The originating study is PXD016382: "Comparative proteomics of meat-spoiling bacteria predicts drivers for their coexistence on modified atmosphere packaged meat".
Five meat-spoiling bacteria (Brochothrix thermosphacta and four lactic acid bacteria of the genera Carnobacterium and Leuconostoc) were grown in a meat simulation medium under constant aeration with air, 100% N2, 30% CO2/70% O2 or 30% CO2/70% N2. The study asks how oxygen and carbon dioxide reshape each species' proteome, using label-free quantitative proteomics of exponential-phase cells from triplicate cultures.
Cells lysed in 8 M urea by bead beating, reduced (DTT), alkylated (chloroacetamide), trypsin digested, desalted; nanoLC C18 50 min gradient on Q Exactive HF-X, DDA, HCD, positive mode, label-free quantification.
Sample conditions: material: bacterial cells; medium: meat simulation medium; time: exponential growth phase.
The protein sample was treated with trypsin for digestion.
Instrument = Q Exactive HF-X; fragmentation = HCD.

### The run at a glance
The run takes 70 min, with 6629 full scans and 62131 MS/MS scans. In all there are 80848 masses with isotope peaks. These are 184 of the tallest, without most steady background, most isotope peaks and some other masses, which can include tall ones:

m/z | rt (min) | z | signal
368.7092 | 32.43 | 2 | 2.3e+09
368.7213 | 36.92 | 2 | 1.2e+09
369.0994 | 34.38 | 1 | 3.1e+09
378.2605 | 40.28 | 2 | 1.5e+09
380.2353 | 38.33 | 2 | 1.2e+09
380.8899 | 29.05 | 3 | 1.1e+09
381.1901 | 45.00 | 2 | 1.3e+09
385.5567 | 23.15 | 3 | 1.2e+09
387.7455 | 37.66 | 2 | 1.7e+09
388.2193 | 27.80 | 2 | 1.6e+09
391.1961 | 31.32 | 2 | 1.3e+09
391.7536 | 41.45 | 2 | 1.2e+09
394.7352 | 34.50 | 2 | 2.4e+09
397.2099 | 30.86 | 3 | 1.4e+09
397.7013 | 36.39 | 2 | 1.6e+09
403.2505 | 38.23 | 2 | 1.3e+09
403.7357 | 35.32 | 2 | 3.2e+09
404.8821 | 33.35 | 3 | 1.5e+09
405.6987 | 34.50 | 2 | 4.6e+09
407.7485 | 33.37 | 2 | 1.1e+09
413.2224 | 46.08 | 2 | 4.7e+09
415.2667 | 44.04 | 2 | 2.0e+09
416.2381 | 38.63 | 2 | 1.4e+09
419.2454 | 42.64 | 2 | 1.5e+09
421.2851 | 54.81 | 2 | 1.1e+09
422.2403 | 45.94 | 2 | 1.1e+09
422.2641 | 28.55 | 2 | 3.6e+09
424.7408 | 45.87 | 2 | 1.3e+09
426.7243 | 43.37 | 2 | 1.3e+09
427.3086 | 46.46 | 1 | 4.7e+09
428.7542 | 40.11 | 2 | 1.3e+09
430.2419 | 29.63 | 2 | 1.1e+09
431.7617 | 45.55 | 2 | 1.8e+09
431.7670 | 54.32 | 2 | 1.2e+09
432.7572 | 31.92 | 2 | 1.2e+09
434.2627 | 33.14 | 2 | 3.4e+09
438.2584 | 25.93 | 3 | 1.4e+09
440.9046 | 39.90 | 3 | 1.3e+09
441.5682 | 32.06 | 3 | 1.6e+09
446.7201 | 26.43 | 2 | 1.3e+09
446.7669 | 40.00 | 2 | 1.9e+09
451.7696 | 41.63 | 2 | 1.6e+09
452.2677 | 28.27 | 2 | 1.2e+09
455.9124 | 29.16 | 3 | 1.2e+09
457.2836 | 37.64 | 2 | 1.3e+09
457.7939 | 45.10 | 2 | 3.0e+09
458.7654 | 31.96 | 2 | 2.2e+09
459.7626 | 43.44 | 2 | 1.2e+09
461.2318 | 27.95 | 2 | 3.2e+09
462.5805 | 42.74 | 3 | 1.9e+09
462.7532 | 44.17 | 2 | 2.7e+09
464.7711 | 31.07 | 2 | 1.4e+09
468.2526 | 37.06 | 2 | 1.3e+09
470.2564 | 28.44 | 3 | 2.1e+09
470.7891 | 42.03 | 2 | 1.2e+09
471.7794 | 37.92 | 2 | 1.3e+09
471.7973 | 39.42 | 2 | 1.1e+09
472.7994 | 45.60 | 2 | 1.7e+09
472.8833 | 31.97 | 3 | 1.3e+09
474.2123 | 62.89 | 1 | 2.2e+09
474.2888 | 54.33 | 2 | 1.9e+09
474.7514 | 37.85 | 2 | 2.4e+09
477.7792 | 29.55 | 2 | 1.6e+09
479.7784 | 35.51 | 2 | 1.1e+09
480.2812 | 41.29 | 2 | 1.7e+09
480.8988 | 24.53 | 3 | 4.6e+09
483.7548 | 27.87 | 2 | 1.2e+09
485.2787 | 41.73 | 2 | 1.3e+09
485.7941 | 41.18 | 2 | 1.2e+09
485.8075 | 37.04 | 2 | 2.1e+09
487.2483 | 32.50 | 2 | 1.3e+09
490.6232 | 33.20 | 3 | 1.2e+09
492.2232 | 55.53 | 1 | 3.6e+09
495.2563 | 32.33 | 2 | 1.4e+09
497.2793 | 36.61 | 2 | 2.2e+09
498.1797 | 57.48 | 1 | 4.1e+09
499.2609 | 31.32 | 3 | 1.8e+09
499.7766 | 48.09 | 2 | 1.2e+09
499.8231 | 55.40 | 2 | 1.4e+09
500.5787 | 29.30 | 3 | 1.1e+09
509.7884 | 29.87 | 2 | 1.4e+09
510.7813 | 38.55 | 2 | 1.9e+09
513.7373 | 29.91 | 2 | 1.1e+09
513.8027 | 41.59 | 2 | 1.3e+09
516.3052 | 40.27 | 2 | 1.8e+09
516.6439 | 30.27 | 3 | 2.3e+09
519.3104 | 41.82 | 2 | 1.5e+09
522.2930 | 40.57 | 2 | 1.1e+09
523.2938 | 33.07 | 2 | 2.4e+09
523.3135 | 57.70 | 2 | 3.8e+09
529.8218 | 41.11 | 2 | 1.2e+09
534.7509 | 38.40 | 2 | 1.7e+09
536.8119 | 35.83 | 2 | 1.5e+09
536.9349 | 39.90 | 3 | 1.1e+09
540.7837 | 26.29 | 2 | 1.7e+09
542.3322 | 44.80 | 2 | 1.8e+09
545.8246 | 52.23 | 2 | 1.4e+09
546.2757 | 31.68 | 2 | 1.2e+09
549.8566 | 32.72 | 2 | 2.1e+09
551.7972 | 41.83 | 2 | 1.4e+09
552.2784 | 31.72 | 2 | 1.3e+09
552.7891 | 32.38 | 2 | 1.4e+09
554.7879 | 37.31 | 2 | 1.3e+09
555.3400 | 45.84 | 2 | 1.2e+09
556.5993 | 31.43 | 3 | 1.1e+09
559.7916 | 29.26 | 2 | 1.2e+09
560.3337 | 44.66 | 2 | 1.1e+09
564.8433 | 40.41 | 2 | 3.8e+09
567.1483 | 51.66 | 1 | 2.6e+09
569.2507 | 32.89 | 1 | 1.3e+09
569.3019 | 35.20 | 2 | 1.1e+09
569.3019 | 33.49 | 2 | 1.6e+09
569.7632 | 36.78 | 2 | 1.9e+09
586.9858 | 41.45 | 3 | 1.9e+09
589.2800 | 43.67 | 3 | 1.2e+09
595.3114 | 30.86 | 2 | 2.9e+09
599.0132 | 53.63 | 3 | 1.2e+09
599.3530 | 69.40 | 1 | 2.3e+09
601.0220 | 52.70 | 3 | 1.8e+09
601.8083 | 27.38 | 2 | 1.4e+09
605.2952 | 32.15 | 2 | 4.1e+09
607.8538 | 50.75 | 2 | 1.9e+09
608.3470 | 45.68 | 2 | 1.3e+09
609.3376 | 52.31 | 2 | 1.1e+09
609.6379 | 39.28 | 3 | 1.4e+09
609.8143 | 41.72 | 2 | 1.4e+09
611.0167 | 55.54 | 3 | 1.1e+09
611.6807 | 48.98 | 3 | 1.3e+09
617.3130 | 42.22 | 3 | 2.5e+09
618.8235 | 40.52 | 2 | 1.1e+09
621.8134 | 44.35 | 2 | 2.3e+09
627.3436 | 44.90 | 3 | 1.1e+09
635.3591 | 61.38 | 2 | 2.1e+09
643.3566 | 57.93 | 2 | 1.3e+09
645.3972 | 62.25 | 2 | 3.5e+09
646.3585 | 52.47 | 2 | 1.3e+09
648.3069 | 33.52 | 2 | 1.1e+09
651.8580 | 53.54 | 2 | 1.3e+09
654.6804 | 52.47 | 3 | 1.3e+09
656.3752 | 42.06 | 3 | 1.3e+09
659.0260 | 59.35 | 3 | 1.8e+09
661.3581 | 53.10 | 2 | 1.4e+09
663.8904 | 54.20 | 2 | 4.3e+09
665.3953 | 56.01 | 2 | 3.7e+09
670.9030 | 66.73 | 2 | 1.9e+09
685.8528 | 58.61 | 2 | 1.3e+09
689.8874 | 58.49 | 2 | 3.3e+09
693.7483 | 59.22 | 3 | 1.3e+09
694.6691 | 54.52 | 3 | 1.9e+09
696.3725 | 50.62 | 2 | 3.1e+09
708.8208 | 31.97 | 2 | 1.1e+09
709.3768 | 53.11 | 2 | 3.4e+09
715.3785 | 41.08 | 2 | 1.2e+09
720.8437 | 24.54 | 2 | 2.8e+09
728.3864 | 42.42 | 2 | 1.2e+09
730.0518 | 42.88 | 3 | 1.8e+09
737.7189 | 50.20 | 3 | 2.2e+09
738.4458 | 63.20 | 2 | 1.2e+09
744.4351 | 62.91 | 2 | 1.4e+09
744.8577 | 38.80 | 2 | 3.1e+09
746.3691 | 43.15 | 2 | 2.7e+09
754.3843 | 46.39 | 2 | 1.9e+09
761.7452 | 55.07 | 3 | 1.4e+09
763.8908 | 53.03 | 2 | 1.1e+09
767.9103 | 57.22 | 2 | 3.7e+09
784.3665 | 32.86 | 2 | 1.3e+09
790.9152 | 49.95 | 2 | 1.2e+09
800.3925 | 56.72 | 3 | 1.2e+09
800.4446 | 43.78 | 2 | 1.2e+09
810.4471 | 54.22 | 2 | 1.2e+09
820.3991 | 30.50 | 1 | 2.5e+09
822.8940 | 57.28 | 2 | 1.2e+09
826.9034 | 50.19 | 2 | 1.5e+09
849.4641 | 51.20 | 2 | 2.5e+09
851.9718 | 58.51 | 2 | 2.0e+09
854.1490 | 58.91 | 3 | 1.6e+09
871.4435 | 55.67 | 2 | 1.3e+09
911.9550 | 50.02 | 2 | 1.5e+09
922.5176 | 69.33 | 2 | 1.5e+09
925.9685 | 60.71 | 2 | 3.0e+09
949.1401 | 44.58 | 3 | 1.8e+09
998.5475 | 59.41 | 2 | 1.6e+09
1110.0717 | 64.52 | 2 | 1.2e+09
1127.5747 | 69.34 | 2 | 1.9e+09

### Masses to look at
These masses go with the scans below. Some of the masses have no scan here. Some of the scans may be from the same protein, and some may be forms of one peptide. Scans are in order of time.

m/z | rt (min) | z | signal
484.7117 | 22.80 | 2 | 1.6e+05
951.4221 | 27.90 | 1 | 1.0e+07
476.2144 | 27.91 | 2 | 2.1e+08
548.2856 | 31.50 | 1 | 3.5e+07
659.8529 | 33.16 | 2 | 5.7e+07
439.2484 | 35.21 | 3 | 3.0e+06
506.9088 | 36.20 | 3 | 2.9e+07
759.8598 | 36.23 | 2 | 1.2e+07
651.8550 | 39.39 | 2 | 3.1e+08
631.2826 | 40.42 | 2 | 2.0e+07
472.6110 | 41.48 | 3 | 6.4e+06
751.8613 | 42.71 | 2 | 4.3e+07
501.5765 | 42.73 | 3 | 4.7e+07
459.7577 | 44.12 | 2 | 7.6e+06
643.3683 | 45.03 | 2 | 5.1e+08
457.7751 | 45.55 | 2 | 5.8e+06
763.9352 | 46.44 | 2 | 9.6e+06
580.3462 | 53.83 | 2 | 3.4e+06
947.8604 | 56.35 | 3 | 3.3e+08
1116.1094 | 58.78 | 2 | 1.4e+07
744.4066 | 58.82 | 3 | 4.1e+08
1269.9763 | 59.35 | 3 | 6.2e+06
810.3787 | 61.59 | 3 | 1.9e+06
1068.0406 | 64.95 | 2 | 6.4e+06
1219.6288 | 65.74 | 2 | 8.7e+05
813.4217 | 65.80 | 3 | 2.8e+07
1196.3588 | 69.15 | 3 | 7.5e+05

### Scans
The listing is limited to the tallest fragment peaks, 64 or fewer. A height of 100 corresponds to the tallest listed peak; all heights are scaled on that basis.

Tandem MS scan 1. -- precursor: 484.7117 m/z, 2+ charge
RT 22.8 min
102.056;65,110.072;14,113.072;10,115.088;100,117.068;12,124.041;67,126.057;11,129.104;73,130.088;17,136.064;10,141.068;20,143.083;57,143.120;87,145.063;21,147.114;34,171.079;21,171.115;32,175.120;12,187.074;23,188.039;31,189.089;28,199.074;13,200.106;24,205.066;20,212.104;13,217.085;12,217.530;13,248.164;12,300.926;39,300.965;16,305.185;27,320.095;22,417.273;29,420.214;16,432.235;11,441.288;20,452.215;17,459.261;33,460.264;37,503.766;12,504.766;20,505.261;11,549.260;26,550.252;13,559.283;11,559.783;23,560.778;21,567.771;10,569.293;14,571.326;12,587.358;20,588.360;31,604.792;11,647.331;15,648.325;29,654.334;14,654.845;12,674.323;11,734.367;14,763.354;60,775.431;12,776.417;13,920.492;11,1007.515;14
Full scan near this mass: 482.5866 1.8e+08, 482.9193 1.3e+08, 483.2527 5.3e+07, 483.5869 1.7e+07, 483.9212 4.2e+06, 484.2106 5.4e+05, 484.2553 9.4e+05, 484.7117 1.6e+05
Ions assigned: 147.114: y(1) | 305.185: y(3) | 420.214: y(4) | 549.260: y(5) | 648.325: y(6) | 763.354: y(7) | 205.066: b(2) | 320.095: b(3) | 129.104: y(1)-H2O | 130.088: y(1)-NH3 | 141.068: b(2)-CH4SO | 102.056: Imm-E
Best candidate: GM[+15.9949]DVEDTGK selected as M+1
Chance of being right: 0.98

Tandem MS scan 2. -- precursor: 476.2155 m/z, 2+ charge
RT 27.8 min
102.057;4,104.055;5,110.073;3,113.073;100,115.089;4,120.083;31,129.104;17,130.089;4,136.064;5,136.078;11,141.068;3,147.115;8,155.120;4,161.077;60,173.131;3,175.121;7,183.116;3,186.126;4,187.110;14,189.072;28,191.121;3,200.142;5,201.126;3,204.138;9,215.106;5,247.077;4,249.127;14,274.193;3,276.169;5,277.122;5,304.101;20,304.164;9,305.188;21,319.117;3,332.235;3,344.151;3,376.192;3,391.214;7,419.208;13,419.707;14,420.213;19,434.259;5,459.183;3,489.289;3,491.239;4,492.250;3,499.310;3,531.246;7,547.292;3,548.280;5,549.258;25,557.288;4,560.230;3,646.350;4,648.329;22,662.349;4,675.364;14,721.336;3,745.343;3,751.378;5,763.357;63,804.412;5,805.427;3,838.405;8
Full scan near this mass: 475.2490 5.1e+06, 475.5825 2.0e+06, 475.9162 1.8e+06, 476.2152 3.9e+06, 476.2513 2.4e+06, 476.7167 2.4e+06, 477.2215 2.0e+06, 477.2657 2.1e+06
Ions assigned: 147.115: y(1) | 204.138: y(2) | 305.188: y(3) | 420.213: y(4) | 549.258: y(5) | 648.329: y(6) | 763.357: y(7) | 189.072: b(2) | 304.101: b(3) | 129.104: y(1)-H2O | 130.089: y(1)-NH3 | 186.126: y(2)-H2O | 187.110: y(2)-NH3 | 531.246: y(5)-H2O | 745.343: y(7)-H2O | 161.077: a(2) | 215.106: internal-DV | 247.077: internal-MD | 344.151: internal-DVE | 102.057: Imm-E | 104.055: Imm-M
Best candidate: GMDVEDTGK
Chance of being right: 0.99

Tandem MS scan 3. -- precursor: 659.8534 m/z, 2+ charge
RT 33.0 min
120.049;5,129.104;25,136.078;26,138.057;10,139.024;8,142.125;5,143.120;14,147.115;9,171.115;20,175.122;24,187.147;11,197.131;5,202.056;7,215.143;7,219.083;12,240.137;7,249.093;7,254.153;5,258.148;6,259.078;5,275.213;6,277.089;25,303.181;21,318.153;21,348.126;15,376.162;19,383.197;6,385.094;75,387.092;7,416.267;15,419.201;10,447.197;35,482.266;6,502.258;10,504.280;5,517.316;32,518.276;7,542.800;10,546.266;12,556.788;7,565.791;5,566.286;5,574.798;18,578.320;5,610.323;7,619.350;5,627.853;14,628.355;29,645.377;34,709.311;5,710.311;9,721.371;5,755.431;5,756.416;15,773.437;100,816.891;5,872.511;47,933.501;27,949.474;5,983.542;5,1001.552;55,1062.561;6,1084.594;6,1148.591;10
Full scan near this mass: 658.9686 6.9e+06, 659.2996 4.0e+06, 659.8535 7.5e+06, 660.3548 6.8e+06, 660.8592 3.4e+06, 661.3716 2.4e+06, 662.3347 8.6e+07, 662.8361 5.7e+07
Ions assigned: 175.122: y(1) | 303.181: y(2) | 416.267: y(3) | 517.316: y(4) | 645.377: y(5) | 773.437: y(6) | 872.511: y(7) | 1001.552: y(8) | 1148.591: y(9) | 574.798: y(9)(2+) | 610.323: y(10)(2+) | 171.115: b(2) | 318.153: b(3) | 447.197: b(4) | 546.266: b(5) | 628.355: y(5)-NH3 | 755.431: y(6)-H2O | 756.416: y(6)-NH3 | 983.542: y(8)-H2O | 1084.594: y(9)-CH4SO | 542.800: y(9)-CH4SO(2+) | 565.791: y(9)-H2O(2+) | 566.286: y(9)-NH3(2+) | 578.320: y(10)-CH4SO(2+) | 254.153: b(3)-CH4SO | 383.197: b(4)-CH4SO | 482.266: b(5)-CH4SO | 143.120: a(2) | 419.201: a(4) | 627.853: precursor-CH4SO(2+) | 187.147: internal-TL-CO | 197.131: internal-TL-H2O | 215.143: internal-TL | 219.083: internal-AM[+15.9949] | 249.093: internal-M[+15.9949]E-CO | 259.078: internal-M[+15.9949]E-H2O | 277.089: internal-M[+15.9949]E | 348.126: internal-AM[+15.9949]E | 376.162: internal-M[+15.9949]EV
Best candidate: VAM[+15.9949]EVQQTLQR
Chance of being right: 0.99

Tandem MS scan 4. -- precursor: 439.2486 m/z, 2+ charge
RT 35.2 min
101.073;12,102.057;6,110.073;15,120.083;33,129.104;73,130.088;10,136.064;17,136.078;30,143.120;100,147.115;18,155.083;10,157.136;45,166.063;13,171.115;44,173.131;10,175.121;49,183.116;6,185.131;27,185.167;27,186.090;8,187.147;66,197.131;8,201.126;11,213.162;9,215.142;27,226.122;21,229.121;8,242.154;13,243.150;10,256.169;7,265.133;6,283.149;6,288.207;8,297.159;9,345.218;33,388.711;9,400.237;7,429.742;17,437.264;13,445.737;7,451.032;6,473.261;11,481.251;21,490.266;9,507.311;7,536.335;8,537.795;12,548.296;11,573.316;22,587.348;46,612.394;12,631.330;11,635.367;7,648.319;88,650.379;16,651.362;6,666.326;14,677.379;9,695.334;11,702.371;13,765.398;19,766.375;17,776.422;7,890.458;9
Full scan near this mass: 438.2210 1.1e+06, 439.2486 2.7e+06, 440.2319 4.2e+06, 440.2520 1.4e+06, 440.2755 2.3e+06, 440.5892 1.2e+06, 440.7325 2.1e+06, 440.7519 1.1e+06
Ions assigned: no ion series assigned
Best candidate: not identified

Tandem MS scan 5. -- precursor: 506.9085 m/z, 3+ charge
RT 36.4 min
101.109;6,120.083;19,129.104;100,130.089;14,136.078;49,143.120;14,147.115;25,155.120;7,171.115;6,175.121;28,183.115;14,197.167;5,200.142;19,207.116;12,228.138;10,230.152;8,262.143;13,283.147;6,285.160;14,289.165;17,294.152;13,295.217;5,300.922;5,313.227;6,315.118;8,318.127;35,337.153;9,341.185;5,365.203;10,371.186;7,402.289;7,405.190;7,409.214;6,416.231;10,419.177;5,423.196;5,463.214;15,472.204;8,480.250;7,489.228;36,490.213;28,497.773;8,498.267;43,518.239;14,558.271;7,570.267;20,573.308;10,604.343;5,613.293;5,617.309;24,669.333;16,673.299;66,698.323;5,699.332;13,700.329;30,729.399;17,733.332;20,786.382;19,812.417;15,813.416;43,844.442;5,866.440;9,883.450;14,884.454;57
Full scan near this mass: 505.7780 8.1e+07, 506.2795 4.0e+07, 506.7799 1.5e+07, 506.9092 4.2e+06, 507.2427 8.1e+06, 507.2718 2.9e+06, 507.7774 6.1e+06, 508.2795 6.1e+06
Ions assigned: 147.115: y(1) | 294.152: y(2) | 423.196: y(3) | 570.267: y(4) | 733.332: y(5) | 558.271: b(5) | 673.299: b(6) | 337.153: b(6)(2+) | 786.382: b(7) | 129.104: y(1)-H2O | 130.089: y(1)-NH3 | 230.152: y(2)-CH4SO | 405.190: y(3)-H2O | 669.333: y(5)-CH4SO | 700.329: y(11)-H2O(2+) | 101.109: Imm-K | 120.083: Imm-F | 136.078: Imm-Y
Best candidate: TREGNDLYFEM[+15.9949]K
Chance of being right: 0.99

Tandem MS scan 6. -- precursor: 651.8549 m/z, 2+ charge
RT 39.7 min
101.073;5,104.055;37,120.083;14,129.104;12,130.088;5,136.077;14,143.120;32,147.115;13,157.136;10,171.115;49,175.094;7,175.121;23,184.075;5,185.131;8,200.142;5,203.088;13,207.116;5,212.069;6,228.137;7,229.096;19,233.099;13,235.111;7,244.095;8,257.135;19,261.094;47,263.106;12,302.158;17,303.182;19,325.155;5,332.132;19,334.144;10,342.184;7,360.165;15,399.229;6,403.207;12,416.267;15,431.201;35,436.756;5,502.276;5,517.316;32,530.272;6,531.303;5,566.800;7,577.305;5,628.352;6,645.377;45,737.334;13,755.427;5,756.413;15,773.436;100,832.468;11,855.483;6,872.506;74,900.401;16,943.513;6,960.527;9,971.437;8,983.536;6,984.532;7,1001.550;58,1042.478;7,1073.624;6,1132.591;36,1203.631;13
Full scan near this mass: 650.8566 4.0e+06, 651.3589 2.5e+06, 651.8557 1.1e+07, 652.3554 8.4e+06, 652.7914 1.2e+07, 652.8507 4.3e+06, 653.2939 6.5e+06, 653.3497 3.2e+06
Relative to scan 3, the neutral mass is about 16.00 Da lighter. The peaks in common include that scan's y(1), y(2), y(3), y(4), y(5), y(6), y(7) and y(8). Moved by the same mass, divided by the ion's charge: that scan's b(3) to 302.158, b(4) to 431.201, b(5) to 530.272, y(9) to 1132.591, y(9)(2+) to 566.800.
Ions assigned: 175.121: y(1) | 303.182: y(2) | 416.267: y(3) | 517.316: y(4) | 645.377: y(5) | 773.436: y(6) | 872.506: y(7) | 436.756: y(7)(2+) | 1001.550: y(8) | 1132.591: y(9) | 566.800: y(9)(2+) | 1203.631: y(10) | 171.115: b(2) | 302.158: b(3) | 431.201: b(4) | 530.272: b(5) | 628.352: y(5)-NH3 | 755.427: y(6)-H2O | 756.413: y(6)-NH3 | 855.483: y(7)-NH3 | 983.536: y(8)-H2O | 984.532: y(8)-NH3 | 143.120: a(2) | 403.207: a(4) | 502.276: a(5) | 175.094: internal-AM-CO | 200.142: internal-VQ-CO | 203.088: internal-AM | 228.137: internal-VQ | 233.099: internal-ME-CO | 261.094: internal-ME | 332.132: internal-AME | 360.165: internal-MEV | 101.073: Imm-Q | 104.055: Imm-M
Best candidate: VAMEVQQTLQR
Chance of being right: 0.99
Likely co-fragmented peptide: FDAAYC[+57.0215]SDLSR (2+, m/z 652.79): 263.106: b(2) | 334.144: b(3) | 577.305: y(5) | 737.334: y(6) | 900.401: y(7) | 971.437: y(8) | 1042.478: y(9)

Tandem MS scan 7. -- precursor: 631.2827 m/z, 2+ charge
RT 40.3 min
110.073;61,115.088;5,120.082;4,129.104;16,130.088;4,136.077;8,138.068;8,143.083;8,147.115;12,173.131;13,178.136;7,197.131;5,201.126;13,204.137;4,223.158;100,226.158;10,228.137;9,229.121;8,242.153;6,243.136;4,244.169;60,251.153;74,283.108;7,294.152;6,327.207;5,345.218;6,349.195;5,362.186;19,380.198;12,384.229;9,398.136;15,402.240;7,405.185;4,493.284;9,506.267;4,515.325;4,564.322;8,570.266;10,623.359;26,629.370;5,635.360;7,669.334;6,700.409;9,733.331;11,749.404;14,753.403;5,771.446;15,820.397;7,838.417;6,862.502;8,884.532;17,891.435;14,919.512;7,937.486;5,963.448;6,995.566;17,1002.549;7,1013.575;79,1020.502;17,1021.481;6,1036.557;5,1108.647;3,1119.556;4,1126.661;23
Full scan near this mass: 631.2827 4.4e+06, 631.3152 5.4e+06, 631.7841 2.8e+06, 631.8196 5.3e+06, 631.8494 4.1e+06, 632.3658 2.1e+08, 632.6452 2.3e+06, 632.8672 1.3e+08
Against scan 5, this peptide measures about 257.15 Da lighter. The peaks in common include that scan's y(1), y(2), y(4) and y(5).
Ions assigned: 147.115: y(1) | 294.152: y(2) | 570.266: y(4) | 733.331: y(5) | 129.104: y(1)-H2O | 130.088: y(1)-NH3 | 405.185: y(3)-H2O | 283.108: b(3)-H2O | 398.136: b(4)-H2O | 120.082: Imm-F | 136.077: Imm-Y
Best candidate: EGNDLYFEM[+15.9949]K
Chance of being right: 0.90

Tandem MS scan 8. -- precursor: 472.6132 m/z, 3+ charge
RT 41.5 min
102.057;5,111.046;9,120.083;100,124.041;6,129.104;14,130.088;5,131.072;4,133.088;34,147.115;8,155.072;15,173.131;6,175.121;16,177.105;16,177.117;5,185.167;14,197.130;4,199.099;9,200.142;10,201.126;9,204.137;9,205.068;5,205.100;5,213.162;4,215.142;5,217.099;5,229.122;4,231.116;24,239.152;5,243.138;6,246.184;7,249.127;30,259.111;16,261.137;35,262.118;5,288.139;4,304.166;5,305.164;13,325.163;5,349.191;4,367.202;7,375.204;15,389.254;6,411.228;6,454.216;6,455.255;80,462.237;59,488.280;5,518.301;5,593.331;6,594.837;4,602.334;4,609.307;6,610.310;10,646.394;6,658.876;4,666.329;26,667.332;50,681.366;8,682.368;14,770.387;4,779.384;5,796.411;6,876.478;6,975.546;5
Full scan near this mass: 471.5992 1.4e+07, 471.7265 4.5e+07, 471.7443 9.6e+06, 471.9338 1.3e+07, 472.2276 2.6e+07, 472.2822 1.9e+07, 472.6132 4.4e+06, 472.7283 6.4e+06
Ions assigned: 147.115: y(1) | 876.478: y(7) | 975.546: y(8) | 488.280: y(8)(2+) | 602.334: y(10)(2+) | 658.876: y(11)(2+) | 213.162: b(2) | 129.104: y(1)-H2O | 130.088: y(1)-NH3 | 593.331: y(10)-H2O(2+) | 185.167: a(2) | 102.057: Imm-E
Best candidate: VLEVVTEKELEK
Chance of being right: 0.90

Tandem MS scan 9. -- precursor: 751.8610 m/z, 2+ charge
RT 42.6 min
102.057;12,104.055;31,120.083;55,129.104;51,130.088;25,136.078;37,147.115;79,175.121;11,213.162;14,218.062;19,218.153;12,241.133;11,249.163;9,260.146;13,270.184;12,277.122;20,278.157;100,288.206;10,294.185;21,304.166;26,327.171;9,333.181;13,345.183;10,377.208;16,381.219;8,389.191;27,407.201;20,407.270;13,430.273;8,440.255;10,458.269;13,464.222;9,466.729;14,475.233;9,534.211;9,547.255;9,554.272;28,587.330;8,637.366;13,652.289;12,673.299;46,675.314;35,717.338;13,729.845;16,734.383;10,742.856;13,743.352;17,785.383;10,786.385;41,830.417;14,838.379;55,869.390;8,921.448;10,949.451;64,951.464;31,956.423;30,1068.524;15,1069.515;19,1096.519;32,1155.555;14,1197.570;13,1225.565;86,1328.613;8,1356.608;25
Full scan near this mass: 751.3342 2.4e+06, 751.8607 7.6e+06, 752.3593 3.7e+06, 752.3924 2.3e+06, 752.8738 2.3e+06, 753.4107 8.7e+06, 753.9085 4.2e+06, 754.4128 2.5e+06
Relative to scan 5, the neutral mass is about 16.00 Da lighter. Recurring here: scan 5's b(6), b(7) and y(1). Shifted by that mass: scan 5's y(2) to 278.157, y(3) to 407.201, y(4) to 554.272, y(5) to 717.338.
Ions assigned: 147.115: y(1) | 278.157: y(2) | 407.201: y(3) | 554.272: y(4) | 717.338: y(5) | 830.417: y(6) | 673.299: b(6) | 786.385: b(7) | 949.451: b(8) | 475.233: b(8)(2+) | 1096.519: b(9) | 1225.565: b(10) | 1356.608: b(11) | 129.104: y(1)-H2O | 130.088: y(1)-NH3 | 260.146: y(2)-H2O | 389.191: y(3)-H2O | 464.222: y(7)-H2O(2+) | 241.133: b(2)-NH3 | 1068.524: a(9) | 1197.570: a(10) | 1328.613: a(11) | 742.856: precursor-H2O(2+) | 743.352: precursor-NH3(2+) | 277.122: internal-FE | 102.057: Imm-E | 104.055: Imm-M | 120.083: Imm-F | 136.078: Imm-Y
Best candidate: TREGNDLYFEMK
Chance of being right: 0.99
Likely co-fragmented peptide: GC[+57.0215]EGFIYGAGADER (2+, m/z 751.33): 175.121: y(1) | 218.062: b(2) | 304.166: y(2) | 547.255: y(5) | 675.314: y(7) | 838.379: y(8) | 951.464: y(9) | 1155.555: y(11)

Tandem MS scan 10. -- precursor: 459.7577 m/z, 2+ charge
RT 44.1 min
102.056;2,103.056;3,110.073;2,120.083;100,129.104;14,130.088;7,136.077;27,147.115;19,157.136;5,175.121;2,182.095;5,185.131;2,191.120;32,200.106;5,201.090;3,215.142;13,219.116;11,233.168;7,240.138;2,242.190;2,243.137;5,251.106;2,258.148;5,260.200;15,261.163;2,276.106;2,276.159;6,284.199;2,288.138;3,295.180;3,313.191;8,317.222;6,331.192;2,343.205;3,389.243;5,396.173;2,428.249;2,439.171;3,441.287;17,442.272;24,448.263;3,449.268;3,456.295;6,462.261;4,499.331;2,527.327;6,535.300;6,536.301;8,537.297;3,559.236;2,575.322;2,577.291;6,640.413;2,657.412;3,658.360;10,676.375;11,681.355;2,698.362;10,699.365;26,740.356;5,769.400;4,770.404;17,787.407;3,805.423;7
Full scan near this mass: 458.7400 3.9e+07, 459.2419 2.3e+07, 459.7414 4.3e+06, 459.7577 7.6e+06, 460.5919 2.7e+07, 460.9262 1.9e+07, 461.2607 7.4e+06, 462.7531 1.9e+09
Ions assigned: 147.115: y(1) | 276.159: y(2) | 389.243: y(3) | 575.322: y(4) | 676.375: y(5) | 805.423: y(6) | 243.137: b(2) | 129.104: y(1)-H2O | 130.088: y(1)-NH3 | 258.148: y(2)-H2O | 658.360: y(5)-H2O | 787.407: y(6)-H2O | 215.142: a(2) | 102.056: Imm-E
Best candidate: LETWLEK
Chance of being right: 0.99
Likely co-fragmented peptide: FAYSMGIK (2+, m/z 458.74): 219.116: b(2) | 260.200: y(2) | 317.222: y(3) | 448.263: y(4) | 535.300: y(5) | 698.362: y(6) | 769.400: y(7)

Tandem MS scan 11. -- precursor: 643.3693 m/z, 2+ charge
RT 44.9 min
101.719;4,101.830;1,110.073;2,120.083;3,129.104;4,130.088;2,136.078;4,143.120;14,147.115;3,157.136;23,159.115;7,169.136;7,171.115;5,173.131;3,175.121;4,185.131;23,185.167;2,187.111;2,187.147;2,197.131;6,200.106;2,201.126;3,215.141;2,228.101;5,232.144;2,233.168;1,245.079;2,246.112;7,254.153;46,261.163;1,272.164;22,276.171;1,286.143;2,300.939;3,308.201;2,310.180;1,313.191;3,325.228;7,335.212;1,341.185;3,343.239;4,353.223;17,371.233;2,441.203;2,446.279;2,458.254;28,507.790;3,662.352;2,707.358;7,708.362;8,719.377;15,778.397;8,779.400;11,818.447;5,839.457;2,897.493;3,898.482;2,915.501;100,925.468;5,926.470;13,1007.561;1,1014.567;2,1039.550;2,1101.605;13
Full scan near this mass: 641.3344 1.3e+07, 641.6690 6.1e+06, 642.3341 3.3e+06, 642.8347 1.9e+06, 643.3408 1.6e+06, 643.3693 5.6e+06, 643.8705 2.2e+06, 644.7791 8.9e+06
Ions assigned: 175.121: y(1) | 232.144: y(2) | 446.279: y(4) | 662.352: y(6) | 719.377: y(7) | 818.447: y(8) | 915.501: y(9) | 458.254: y(9)(2+) | 1014.567: y(10) | 507.790: y(10)(2+) | 1101.605: y(11) | 185.131: b(2) | 272.164: b(3) | 371.233: b(4) | 897.493: y(9)-H2O | 898.482: y(9)-NH3 | 254.153: b(3)-H2O | 353.223: b(4)-H2O | 157.136: a(2) | 343.239: a(4) | 143.120: internal-LG-CO | 159.115: internal-SV-CO | 169.136: internal-VP-CO | 171.115: internal-LG | 173.131: internal-IS-CO | 187.111: internal-SV | 187.147: internal-TL-CO | 197.131: internal-VP | 201.126: internal-IS | 215.141: internal-TL | 341.185: internal-PVGS
Best candidate: AISVPVGSETLGR
Chance of being right: 0.99
Likely co-fragmented peptide: SGTLFAGTC[+57.0215]TIR (2+, m/z 642.33): 246.112: b(3) | 707.358: y(6) | 778.397: y(7) | 925.468: y(8)

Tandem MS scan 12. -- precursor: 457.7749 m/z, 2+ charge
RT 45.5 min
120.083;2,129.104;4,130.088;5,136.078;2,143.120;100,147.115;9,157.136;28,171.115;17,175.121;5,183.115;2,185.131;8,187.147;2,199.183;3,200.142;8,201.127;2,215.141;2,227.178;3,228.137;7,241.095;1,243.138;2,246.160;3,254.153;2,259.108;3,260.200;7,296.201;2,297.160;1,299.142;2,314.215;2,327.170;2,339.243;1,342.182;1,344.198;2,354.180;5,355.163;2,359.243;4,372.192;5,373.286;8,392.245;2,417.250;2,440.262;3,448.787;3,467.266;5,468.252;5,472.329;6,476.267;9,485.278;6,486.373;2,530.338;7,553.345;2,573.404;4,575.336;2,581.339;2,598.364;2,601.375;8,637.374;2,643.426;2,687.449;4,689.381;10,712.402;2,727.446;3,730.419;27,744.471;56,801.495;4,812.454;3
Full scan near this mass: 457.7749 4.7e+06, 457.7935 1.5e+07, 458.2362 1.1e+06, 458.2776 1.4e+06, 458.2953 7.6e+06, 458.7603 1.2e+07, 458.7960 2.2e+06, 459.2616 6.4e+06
Ions assigned: 147.115: y(1) | 260.200: y(2) | 373.286: y(3) | 486.373: y(4) | 573.404: y(5) | 687.449: y(6) | 801.495: y(7) | 129.104: y(1)-H2O | 130.088: y(1)-NH3 | 392.245: y(7)-H2O(2+)
Best candidate: [+42.0106]-ANNSLILK
Chance of being right: 0.90

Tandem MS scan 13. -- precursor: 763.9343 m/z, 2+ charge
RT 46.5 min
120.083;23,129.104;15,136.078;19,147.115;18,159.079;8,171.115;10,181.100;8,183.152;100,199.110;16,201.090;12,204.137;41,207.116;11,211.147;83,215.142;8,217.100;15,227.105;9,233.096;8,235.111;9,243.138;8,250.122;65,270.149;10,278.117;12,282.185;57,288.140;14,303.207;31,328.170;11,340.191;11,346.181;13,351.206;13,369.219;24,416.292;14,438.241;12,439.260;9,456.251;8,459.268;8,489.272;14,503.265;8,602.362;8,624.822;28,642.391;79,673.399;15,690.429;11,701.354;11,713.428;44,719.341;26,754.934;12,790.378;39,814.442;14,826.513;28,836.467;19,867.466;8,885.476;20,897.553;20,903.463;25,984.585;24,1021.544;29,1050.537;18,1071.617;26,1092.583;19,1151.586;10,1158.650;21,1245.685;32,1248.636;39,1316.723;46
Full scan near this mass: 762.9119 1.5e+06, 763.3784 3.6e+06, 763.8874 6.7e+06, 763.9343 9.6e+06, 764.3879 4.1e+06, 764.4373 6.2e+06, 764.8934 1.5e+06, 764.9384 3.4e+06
Ions assigned: 147.115: y(1) | 204.137: y(2) | 303.207: y(3) | 416.292: y(4) | 642.391: y(6) | 713.428: y(7) | 826.513: y(8) | 897.553: y(9) | 984.585: y(10) | 1071.617: y(11) | 1158.650: y(12) | 1245.685: y(13) | 1316.723: y(14) | 211.147: b(2) | 282.185: b(3) | 369.219: b(4) | 456.251: b(5) | 701.354: b(8) | 814.442: b(9) | 885.476: b(10) | 129.104: y(1)-H2O | 351.206: b(4)-H2O | 438.241: b(5)-H2O | 867.466: b(10)-H2O | 183.152: a(2) | 754.934: precursor-H2O(2+) | 159.079: internal-AS | 199.110: internal-PE-CO | 215.142: internal-EI-CO | 227.105: internal-PE | 243.138: internal-EI | 340.191: internal-PEI | 439.260: internal-PEIV
Best candidate: PLASSSSALAPEIVGK
Chance of being right: 0.99

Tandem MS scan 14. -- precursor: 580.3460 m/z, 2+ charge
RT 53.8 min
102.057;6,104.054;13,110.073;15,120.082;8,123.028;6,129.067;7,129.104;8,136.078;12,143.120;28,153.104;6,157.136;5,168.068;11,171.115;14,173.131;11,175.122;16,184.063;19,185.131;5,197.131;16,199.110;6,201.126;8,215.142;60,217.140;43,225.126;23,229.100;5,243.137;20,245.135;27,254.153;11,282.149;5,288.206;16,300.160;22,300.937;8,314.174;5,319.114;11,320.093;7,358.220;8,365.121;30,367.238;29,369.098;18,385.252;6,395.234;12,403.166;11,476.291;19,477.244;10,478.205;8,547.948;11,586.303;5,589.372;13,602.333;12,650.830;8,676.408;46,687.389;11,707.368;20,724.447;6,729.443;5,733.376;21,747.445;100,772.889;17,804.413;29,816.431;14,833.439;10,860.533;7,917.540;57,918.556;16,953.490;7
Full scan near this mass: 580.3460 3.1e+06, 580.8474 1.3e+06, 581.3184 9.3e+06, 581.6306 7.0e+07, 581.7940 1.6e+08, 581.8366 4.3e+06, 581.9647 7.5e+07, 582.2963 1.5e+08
Ions assigned: 175.122: y(1) | 288.206: y(2) | 476.291: y(4) | 589.372: y(5) | 676.408: y(6) | 747.445: y(7) | 860.533: y(8) | 243.137: b(2) | 300.160: b(3) | 729.443: y(7)-H2O | 225.126: b(2)-H2O | 282.149: b(3)-H2O | 395.234: b(4)-H2O | 102.057: a(1) | 215.142: a(2) | 143.120: internal-LG-CO | 157.136: internal-IA-CO | 171.115: internal-LG | 173.131: internal-SL-CO | 185.131: internal-IA | 201.126: internal-SL | 385.252: internal-IASL
Best candidate: ELGIASLSTLR
Chance of being right: 0.99
Likely co-fragmented peptide: MLLAMAQDLR (2+, m/z 581.32): 245.135: b(2) | 358.220: b(3) | 602.333: y(5) | 733.376: y(6) | 804.413: y(7)

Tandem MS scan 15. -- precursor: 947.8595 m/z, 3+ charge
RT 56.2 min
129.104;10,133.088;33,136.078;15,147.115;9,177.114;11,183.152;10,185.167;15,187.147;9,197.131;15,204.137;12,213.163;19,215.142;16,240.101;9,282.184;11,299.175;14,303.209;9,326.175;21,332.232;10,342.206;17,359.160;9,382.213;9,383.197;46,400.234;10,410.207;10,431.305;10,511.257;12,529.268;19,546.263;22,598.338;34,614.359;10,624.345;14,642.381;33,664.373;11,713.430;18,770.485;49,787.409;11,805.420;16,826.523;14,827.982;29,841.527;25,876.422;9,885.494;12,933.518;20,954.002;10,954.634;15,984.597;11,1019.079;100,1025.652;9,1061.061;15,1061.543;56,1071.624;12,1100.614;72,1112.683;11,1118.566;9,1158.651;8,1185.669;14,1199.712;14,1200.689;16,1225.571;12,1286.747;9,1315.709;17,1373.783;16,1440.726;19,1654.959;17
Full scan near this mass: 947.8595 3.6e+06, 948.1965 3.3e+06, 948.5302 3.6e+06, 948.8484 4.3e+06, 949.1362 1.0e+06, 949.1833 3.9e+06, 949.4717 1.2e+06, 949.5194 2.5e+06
Ions assigned: no ion series assigned
Best candidate: unknown

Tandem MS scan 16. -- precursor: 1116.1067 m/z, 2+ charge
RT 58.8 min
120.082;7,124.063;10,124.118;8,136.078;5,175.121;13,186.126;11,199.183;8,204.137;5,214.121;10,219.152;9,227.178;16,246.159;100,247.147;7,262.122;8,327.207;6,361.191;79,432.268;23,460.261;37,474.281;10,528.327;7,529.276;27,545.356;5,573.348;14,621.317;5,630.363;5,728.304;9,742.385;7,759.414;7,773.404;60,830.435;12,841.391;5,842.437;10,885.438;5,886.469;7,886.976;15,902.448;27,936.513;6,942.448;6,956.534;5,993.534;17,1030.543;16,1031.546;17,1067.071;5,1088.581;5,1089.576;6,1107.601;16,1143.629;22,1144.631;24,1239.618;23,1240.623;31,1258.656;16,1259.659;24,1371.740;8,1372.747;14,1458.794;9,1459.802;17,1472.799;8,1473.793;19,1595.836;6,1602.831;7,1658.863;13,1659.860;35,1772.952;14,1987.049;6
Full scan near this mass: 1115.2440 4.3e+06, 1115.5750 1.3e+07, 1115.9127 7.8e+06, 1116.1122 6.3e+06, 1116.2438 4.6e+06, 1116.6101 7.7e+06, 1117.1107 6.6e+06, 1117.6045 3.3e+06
Ions assigned: 175.121: y(1) | 246.159: y(2) | 529.276: y(5) | 773.404: y(7) | 902.448: y(8) | 1030.543: y(9) | 1143.629: y(10) | 1258.656: y(11) | 1371.740: y(12) | 1472.799: y(13) | 1658.863: y(15) | 886.469: y(16)(2+) | 247.147: b(2) | 361.191: b(3) | 460.261: b(4) | 573.348: b(5) | 630.363: b(6) | 759.414: b(7) | 1088.581: b(10) | 1458.794: b(13) | 993.534: b(18)(2+) | 621.317: y(11)-NH3(2+) | 742.385: b(7)-NH3 | 219.152: a(2) | 432.268: a(4) | 1107.601: precursor-NH3(2+) | 186.126: internal-NV-CO | 214.121: internal-NV | 262.122: internal-FN | 327.207: internal-NVL | 120.082: Imm-F | 886.976: y(16)(2+) M+1 | 1031.546: y(9) M+1 | 1089.576: b(10) M+1 | 1144.631: y(10) M+1 | 1259.659: y(11) M+1
Best candidate: VFNVLGETIDLKEPFPADAR
Chance of being right: 0.99

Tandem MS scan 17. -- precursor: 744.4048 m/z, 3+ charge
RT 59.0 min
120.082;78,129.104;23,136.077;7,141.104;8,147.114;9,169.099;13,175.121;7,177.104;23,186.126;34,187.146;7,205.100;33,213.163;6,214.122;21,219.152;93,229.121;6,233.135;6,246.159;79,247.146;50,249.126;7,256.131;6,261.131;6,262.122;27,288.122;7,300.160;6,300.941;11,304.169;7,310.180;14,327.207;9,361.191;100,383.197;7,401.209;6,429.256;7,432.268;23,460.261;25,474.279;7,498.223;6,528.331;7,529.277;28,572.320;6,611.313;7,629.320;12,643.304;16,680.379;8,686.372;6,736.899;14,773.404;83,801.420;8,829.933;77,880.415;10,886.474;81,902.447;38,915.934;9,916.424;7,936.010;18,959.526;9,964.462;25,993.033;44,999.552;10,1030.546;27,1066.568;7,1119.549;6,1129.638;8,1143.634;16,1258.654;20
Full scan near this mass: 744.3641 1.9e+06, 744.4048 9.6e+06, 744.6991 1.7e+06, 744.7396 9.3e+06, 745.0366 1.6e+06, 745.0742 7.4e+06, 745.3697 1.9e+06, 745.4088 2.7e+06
The same neutral mass as scan 16, in a different charge state and at about the same time. The peaks in common include scan 16's y(2), y(5), y(7), y(8), y(9), y(10), y(11) and y(16)(2+).
Ions assigned: 175.121: y(1) | 246.159: y(2) | 529.277: y(5) | 773.404: y(7) | 902.447: y(8) | 1030.546: y(9) | 1143.634: y(10) | 572.320: y(10)(2+) | 1258.654: y(11) | 686.372: y(12)(2+) | 736.899: y(13)(2+) | 801.420: y(14)(2+) | 829.933: y(15)(2+) | 886.474: y(16)(2+) | 993.033: y(18)(2+) | 1066.568: y(19)(2+) | 247.146: b(2) | 361.191: b(3) | 460.261: b(4) | 936.010: b(17)(2+) | 219.152: a(2) | 432.268: a(4) | 141.104: internal-PA-CO | 169.099: internal-PA | 186.126: internal-NV-CO | 213.163: internal-VL | 214.122: internal-NV | 229.121: internal-ID | 262.122: internal-FN | 288.122: internal-GET | 300.160: internal-LGE | 327.207: internal-NVL | 401.209: internal-LGET | 474.279: internal-FNVL | 120.082: Imm-F
Best candidate: VFNVLGETIDLKEPFPADAR
Chance of being right: 0.99

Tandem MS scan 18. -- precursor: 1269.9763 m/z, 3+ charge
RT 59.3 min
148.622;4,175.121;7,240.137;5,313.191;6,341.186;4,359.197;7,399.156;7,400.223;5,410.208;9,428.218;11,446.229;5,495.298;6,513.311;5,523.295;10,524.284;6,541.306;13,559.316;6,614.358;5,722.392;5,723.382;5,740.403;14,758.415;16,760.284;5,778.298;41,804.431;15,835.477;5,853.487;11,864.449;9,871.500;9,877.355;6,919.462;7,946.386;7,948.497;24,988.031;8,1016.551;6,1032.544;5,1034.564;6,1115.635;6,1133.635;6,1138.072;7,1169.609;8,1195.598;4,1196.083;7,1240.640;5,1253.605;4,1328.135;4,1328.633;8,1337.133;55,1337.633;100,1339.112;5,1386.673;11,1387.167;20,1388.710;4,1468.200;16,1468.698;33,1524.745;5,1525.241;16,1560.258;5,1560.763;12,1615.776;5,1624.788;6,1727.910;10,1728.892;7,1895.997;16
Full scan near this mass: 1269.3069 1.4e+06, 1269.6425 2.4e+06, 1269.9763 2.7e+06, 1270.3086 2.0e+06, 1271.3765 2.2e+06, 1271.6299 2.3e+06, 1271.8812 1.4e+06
Ions assigned: 175.121: y(1) | 804.431: y(7) | 919.462: y(8) | 1032.544: y(9) | 1169.609: y(10) | 1240.640: y(11) | 1727.910: y(16) | 864.449: y(16)(2+) | 1895.997: y(18) | 948.497: y(18)(2+) | 1138.072: y(21)(2+) | 1337.133: y(25)(2+) | 1386.673: y(26)(2+) | 1468.200: y(27)(2+) | 1524.745: y(28)(2+) | 1560.258: y(29)(2+) | 359.197: b(4) | 446.229: b(5) | 559.316: b(6) | 758.415: b(8) | 871.500: b(9) | 1034.564: b(10) | 1133.635: b(11) | 400.223: y(3)-NH3 | 1328.135: y(25)-H2O(2+) | 1328.633: y(25)-NH3(2+) | 1615.776: y(30)-NH3(2+) | 240.137: b(3)-H2O | 341.186: b(4)-H2O | 428.218: b(5)-H2O | 541.306: b(6)-H2O | 740.403: b(8)-H2O | 853.487: b(9)-H2O | 1016.551: b(10)-H2O | 1115.635: b(11)-H2O | 313.191: internal-IQA | 399.156: internal-PADD | 1337.633: y(25)(2+) M+1 | 1387.167: y(26)(2+) M+1 | 1468.698: y(27)(2+) M+1 | 1525.241: y(28)(2+) M+1 | 1560.763: y(29)(2+) M+1
Best candidate: GSITSIQAIYVPADDYTDPAPATAFAHLDATTNLER selected as M+2
Chance of being right: 0.90

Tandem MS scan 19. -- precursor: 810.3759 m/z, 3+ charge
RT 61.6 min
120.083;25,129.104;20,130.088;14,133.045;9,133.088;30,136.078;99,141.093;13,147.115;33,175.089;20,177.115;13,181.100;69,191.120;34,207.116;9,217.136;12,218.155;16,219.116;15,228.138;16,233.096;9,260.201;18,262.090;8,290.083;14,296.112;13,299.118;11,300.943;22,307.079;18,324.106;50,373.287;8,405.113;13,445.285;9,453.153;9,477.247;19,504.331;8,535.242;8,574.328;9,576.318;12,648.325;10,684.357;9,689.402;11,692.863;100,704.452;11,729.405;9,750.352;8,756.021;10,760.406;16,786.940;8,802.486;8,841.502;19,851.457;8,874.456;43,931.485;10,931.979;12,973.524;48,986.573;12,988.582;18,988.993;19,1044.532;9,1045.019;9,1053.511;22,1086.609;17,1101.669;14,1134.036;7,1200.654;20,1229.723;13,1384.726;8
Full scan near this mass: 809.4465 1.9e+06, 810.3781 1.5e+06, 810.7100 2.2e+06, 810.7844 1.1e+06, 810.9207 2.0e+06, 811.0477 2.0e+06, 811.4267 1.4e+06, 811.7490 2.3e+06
Ions assigned: 147.115: y(1) | 260.201: y(2) | 373.287: y(3) | 504.331: y(4) | 704.452: y(6) | 841.502: y(7) | 988.582: y(8) | 1101.669: y(9) | 1229.723: y(10) | 786.940: y(13)(2+) | 851.457: y(14)(2+) | 931.485: y(15)(2+) | 988.993: y(16)(2+) | 1053.511: y(17)(2+) | 756.021: y(18)(3+) | 324.106: b(2) | 453.153: b(3) | 129.104: y(1)-H2O | 130.088: y(1)-NH3 | 1045.019: y(17)-NH3(2+) | 296.112: a(2) | 405.113: internal-C[+57.0215]ED | 120.083: Imm-F | 133.045: Imm-C(cam) | 136.078: Imm-Y | 931.979: y(15)(2+) M+1
Best candidate: YC[+57.0215]EDC[+57.0215]EDDIQLFHSIMLLK
Chance of being right: 0.99

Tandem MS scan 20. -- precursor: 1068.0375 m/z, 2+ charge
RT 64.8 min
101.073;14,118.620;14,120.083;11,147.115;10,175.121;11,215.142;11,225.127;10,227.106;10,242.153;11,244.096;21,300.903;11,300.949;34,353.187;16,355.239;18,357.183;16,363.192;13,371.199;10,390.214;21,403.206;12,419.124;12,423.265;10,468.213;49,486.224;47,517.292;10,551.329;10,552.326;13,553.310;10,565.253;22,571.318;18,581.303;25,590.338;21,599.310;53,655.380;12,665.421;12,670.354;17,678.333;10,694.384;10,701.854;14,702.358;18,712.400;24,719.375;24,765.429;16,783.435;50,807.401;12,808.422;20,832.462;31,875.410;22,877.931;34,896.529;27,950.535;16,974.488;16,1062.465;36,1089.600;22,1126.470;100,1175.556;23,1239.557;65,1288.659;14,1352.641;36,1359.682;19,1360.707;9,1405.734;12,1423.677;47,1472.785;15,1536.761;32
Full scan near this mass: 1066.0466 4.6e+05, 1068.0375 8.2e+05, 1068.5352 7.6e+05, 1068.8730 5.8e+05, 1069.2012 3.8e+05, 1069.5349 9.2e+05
Ions assigned: 147.115: y(1) | 363.192: y(3) | 565.253: y(5) | 678.333: y(6) | 1126.470: y(10) | 1239.557: y(11) | 1352.641: y(12) | 1423.677: y(13) | 1536.761: y(14) | 371.199: b(3) | 486.224: b(4) | 599.310: b(5) | 712.400: b(6) | 783.435: b(7) | 1062.465: y(10)-CH4SO | 1175.556: y(11)-CH4SO | 1359.682: y(13)-CH4SO | 225.127: b(2)-H2O | 353.187: b(3)-H2O | 468.213: b(4)-H2O | 581.303: b(5)-H2O | 694.384: b(6)-H2O | 765.429: b(7)-H2O | 215.142: a(2) | 571.318: a(5) | 242.153: internal-LQ | 244.096: internal-QD | 355.239: internal-AILG | 357.183: internal-LQD | 101.073: Imm-Q
Best candidate: ELQDIIAILGM[+15.9949]DELSDSEK
Chance of being right: 0.99

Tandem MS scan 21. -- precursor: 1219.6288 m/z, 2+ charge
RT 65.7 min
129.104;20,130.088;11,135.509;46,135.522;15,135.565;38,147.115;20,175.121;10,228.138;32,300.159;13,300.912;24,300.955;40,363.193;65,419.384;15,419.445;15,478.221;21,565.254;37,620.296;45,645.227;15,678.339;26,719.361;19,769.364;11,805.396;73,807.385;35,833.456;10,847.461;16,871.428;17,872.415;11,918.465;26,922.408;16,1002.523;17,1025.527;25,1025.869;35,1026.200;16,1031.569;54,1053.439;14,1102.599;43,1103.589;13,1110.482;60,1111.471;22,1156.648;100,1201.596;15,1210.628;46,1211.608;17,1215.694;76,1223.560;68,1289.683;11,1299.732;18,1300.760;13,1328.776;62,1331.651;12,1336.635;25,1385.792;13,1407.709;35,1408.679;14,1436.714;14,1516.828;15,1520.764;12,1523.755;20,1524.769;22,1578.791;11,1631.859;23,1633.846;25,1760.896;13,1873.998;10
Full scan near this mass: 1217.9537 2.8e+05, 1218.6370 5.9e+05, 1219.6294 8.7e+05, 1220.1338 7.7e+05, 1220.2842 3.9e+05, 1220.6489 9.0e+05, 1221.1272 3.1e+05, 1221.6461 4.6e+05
Relative to scan 20, this peptide measures about 303.18 Da heavier. The peaks in common include scan 20's y(1), y(3), y(5) and y(6).
Ions assigned: 147.115: y(1) | 363.193: y(3) | 478.221: y(4) | 565.254: y(5) | 678.339: y(6) | 807.385: y(7) | 922.408: y(8) | 1053.439: y(9) | 1110.482: y(10) | 1223.560: y(11) | 1336.635: y(12) | 1407.709: y(13) | 1520.764: y(14) | 1633.846: y(15) | 805.396: b(6) | 918.465: b(7) | 1031.569: b(8) | 1102.599: b(9) | 1215.694: b(10) | 1328.776: b(11) | 1385.792: b(12) | 1516.828: b(13) | 1631.859: b(14) | 1760.896: b(15) | 1873.998: b(16) | 129.104: y(1)-H2O | 130.088: y(1)-NH3 | 1210.628: precursor-H2O(2+)
Best candidate: YRELQDIIAILGMDELSDSEK
Chance of being right: 0.99

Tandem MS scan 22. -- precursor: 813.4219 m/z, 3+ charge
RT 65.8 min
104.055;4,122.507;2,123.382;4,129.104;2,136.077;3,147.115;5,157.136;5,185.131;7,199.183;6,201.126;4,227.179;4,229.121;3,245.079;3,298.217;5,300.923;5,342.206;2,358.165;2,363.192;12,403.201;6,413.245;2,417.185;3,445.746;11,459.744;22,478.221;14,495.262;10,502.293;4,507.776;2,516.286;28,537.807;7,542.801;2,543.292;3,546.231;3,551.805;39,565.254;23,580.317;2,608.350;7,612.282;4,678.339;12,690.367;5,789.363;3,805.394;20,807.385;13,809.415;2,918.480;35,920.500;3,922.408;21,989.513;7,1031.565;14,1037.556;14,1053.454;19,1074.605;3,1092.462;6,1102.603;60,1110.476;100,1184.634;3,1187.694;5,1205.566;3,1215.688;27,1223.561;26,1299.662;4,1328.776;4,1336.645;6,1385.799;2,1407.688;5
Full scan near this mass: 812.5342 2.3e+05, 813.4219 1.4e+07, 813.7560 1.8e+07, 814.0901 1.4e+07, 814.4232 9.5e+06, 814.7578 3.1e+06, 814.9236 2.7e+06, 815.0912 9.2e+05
Same neutral mass as scan 21, at another charge and at about the same time. Recurring here: scan 21's y(6), y(7), y(8), y(9), y(10), y(11), y(12) and y(13).
Ions assigned: 147.115: y(1) | 363.192: y(3) | 478.221: y(4) | 565.254: y(5) | 678.339: y(6) | 807.385: y(7) | 922.408: y(8) | 1053.454: y(9) | 1110.476: y(10) | 1223.561: y(11) | 612.282: y(11)(2+) | 1336.645: y(12) | 1407.688: y(13) | 690.367: b(5) | 805.394: b(6) | 403.201: b(6)(2+) | 918.480: b(7) | 459.744: b(7)(2+) | 1031.565: b(8) | 516.286: b(8)(2+) | 1102.603: b(9) | 551.805: b(9)(2+) | 1215.688: b(10) | 608.350: b(10)(2+) | 1328.776: b(11) | 1385.799: b(12) | 129.104: y(1)-H2O | 1092.462: y(10)-H2O | 507.776: b(8)-NH3(2+) | 542.801: b(9)-H2O(2+) | 543.292: b(9)-NH3(2+) | 1074.605: a(9) | 1187.694: a(10) | 157.136: internal-IA-CO | 185.131: internal-IA | 199.183: internal-II-CO | 201.126: internal-LS | 227.179: internal-II | 229.121: internal-DI | 245.079: internal-DE | 298.217: internal-IIA | 342.206: internal-DII | 358.165: internal-DEL | 413.245: internal-DIIA | 417.185: internal-LGMD | 104.055: Imm-M | 136.077: Imm-Y
Best candidate: YRELQDIIAILGMDELSDSEK
Chance of being right: 0.99

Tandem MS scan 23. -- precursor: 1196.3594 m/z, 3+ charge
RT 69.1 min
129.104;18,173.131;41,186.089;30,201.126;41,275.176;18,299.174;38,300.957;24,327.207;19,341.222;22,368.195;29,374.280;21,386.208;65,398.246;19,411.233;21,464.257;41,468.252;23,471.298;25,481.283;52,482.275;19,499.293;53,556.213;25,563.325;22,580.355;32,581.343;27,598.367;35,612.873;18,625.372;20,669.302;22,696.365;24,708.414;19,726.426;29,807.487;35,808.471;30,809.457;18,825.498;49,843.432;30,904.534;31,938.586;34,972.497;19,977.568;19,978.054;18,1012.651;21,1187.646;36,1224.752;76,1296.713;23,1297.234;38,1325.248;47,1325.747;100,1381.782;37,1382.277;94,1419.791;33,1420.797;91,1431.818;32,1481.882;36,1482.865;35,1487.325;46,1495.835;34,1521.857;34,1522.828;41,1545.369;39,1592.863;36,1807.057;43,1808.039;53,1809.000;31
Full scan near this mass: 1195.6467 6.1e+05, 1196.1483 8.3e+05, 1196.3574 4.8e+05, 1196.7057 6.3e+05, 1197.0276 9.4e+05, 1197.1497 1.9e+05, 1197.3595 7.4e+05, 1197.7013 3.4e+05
Ions assigned: 374.280: y(3) | 1012.651: y(9) | 1224.752: y(11) | 612.873: y(11)(2+) | 1481.882: y(14) | 1807.057: y(17) | 977.568: y(18)(2+) | 1296.713: y(24)(2+) | 1325.248: y(25)(2+) | 1381.782: y(26)(2+) | 201.126: b(2) | 386.208: b(4) | 499.293: b(5) | 598.367: b(6) | 726.426: b(7) | 825.498: b(8) | 938.586: b(9) | 129.104: y(1)-H2O | 368.195: b(4)-H2O | 481.283: b(5)-H2O | 482.275: b(5)-NH3 | 580.355: b(6)-H2O | 581.343: b(6)-NH3 | 708.414: b(7)-H2O | 807.487: b(8)-H2O | 808.471: b(8)-NH3 | 173.131: a(2) | 471.298: a(5) | 299.174: internal-IGQ | 327.207: internal-VQV | 341.222: internal-QIV | 398.246: internal-GQIV | 411.233: internal-PVVD | 1325.747: y(25)(2+) M+1 | 1382.277: y(26)(2+) M+1
Best candidate: SIGQIVQVIGPVVDVEFPLDGSLPDINNALIVKK
Chance of being right: 0.90

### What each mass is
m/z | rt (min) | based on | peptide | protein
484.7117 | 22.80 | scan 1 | GM[+15.9949]DVEDTGK selected as M+1 | atpD
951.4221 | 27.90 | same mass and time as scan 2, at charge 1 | GMDVEDTGK | atpD
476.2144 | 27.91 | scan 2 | GMDVEDTGK | atpD
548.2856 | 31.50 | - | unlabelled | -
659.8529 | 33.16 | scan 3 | VAM[+15.9949]EVQQTLQR | atpD
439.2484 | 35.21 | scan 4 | unlabelled | -
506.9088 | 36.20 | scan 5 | TREGNDLYFEM[+15.9949]K | atpD
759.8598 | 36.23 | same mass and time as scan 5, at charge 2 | TREGNDLYFEM[+15.9949]K | atpD
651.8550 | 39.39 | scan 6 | VAMEVQQTLQR | atpD
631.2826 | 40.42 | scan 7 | EGNDLYFEM[+15.9949]K | atpD
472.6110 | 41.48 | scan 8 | VLEVVTEKELEK | DUF2087 domain-containing protein (A0AAW9K4S4)
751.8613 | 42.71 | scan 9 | TREGNDLYFEMK | atpD
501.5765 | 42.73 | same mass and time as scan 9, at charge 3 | TREGNDLYFEMK | atpD
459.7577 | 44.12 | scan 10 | LETWLEK | DUF2087 domain-containing protein (A0AAW9K4S4)
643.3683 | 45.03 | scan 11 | AISVPVGSETLGR | atpD
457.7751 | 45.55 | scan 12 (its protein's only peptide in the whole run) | [+42.0106]-ANNSLILK | Uncharacterized protein (A0A5F0MH60) (rests on one peptide)
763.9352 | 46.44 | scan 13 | PLASSSSALAPEIVGK | atpD
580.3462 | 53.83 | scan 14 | ELGIASLSTLR | DUF2087 domain-containing protein (A0AAW9K4S4)
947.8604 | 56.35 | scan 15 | unlabelled | -
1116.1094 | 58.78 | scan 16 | VFNVLGETIDLKEPFPADAR | atpD
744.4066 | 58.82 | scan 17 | VFNVLGETIDLKEPFPADAR | atpD
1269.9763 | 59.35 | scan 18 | GSITSIQAIYVPADDYTDPAPATAFAHLDATTNLER selected as M+2 | atpD
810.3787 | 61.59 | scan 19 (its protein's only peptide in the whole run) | YC[+57.0215]EDC[+57.0215]EDDIQLFHSIMLLK | DUF1033 family protein (A0AAW9JRS5) (rests on one peptide)
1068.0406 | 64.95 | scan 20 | ELQDIIAILGM[+15.9949]DELSDSEK | atpD
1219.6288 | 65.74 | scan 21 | YRELQDIIAILGMDELSDSEK | atpD
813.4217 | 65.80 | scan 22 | YRELQDIIAILGMDELSDSEK | atpD
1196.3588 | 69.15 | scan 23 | SIGQIVQVIGPVVDVEFPLDGSLPDINNALIVKK | atpD

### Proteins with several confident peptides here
- Scans 1, 2, 3, 5, 6, 7, 9, 11, 13, 16, 17, 18, 20, 21, 22 and 23: 11 peptides of ATP synthase subunit beta (atpD, A0AAW9JY46). These scans cover residues 2-35, 77-118, 196-207, 302-337, 350-365 and 370-401 of its 475 residues.
- Scans 8, 10 and 14: 3 peptides of DUF2087 domain-containing protein (RAK27_06820, A0AAW9K4S4). These scans cover residues 91-101, 299-310 and 321-327 of its 341 residues.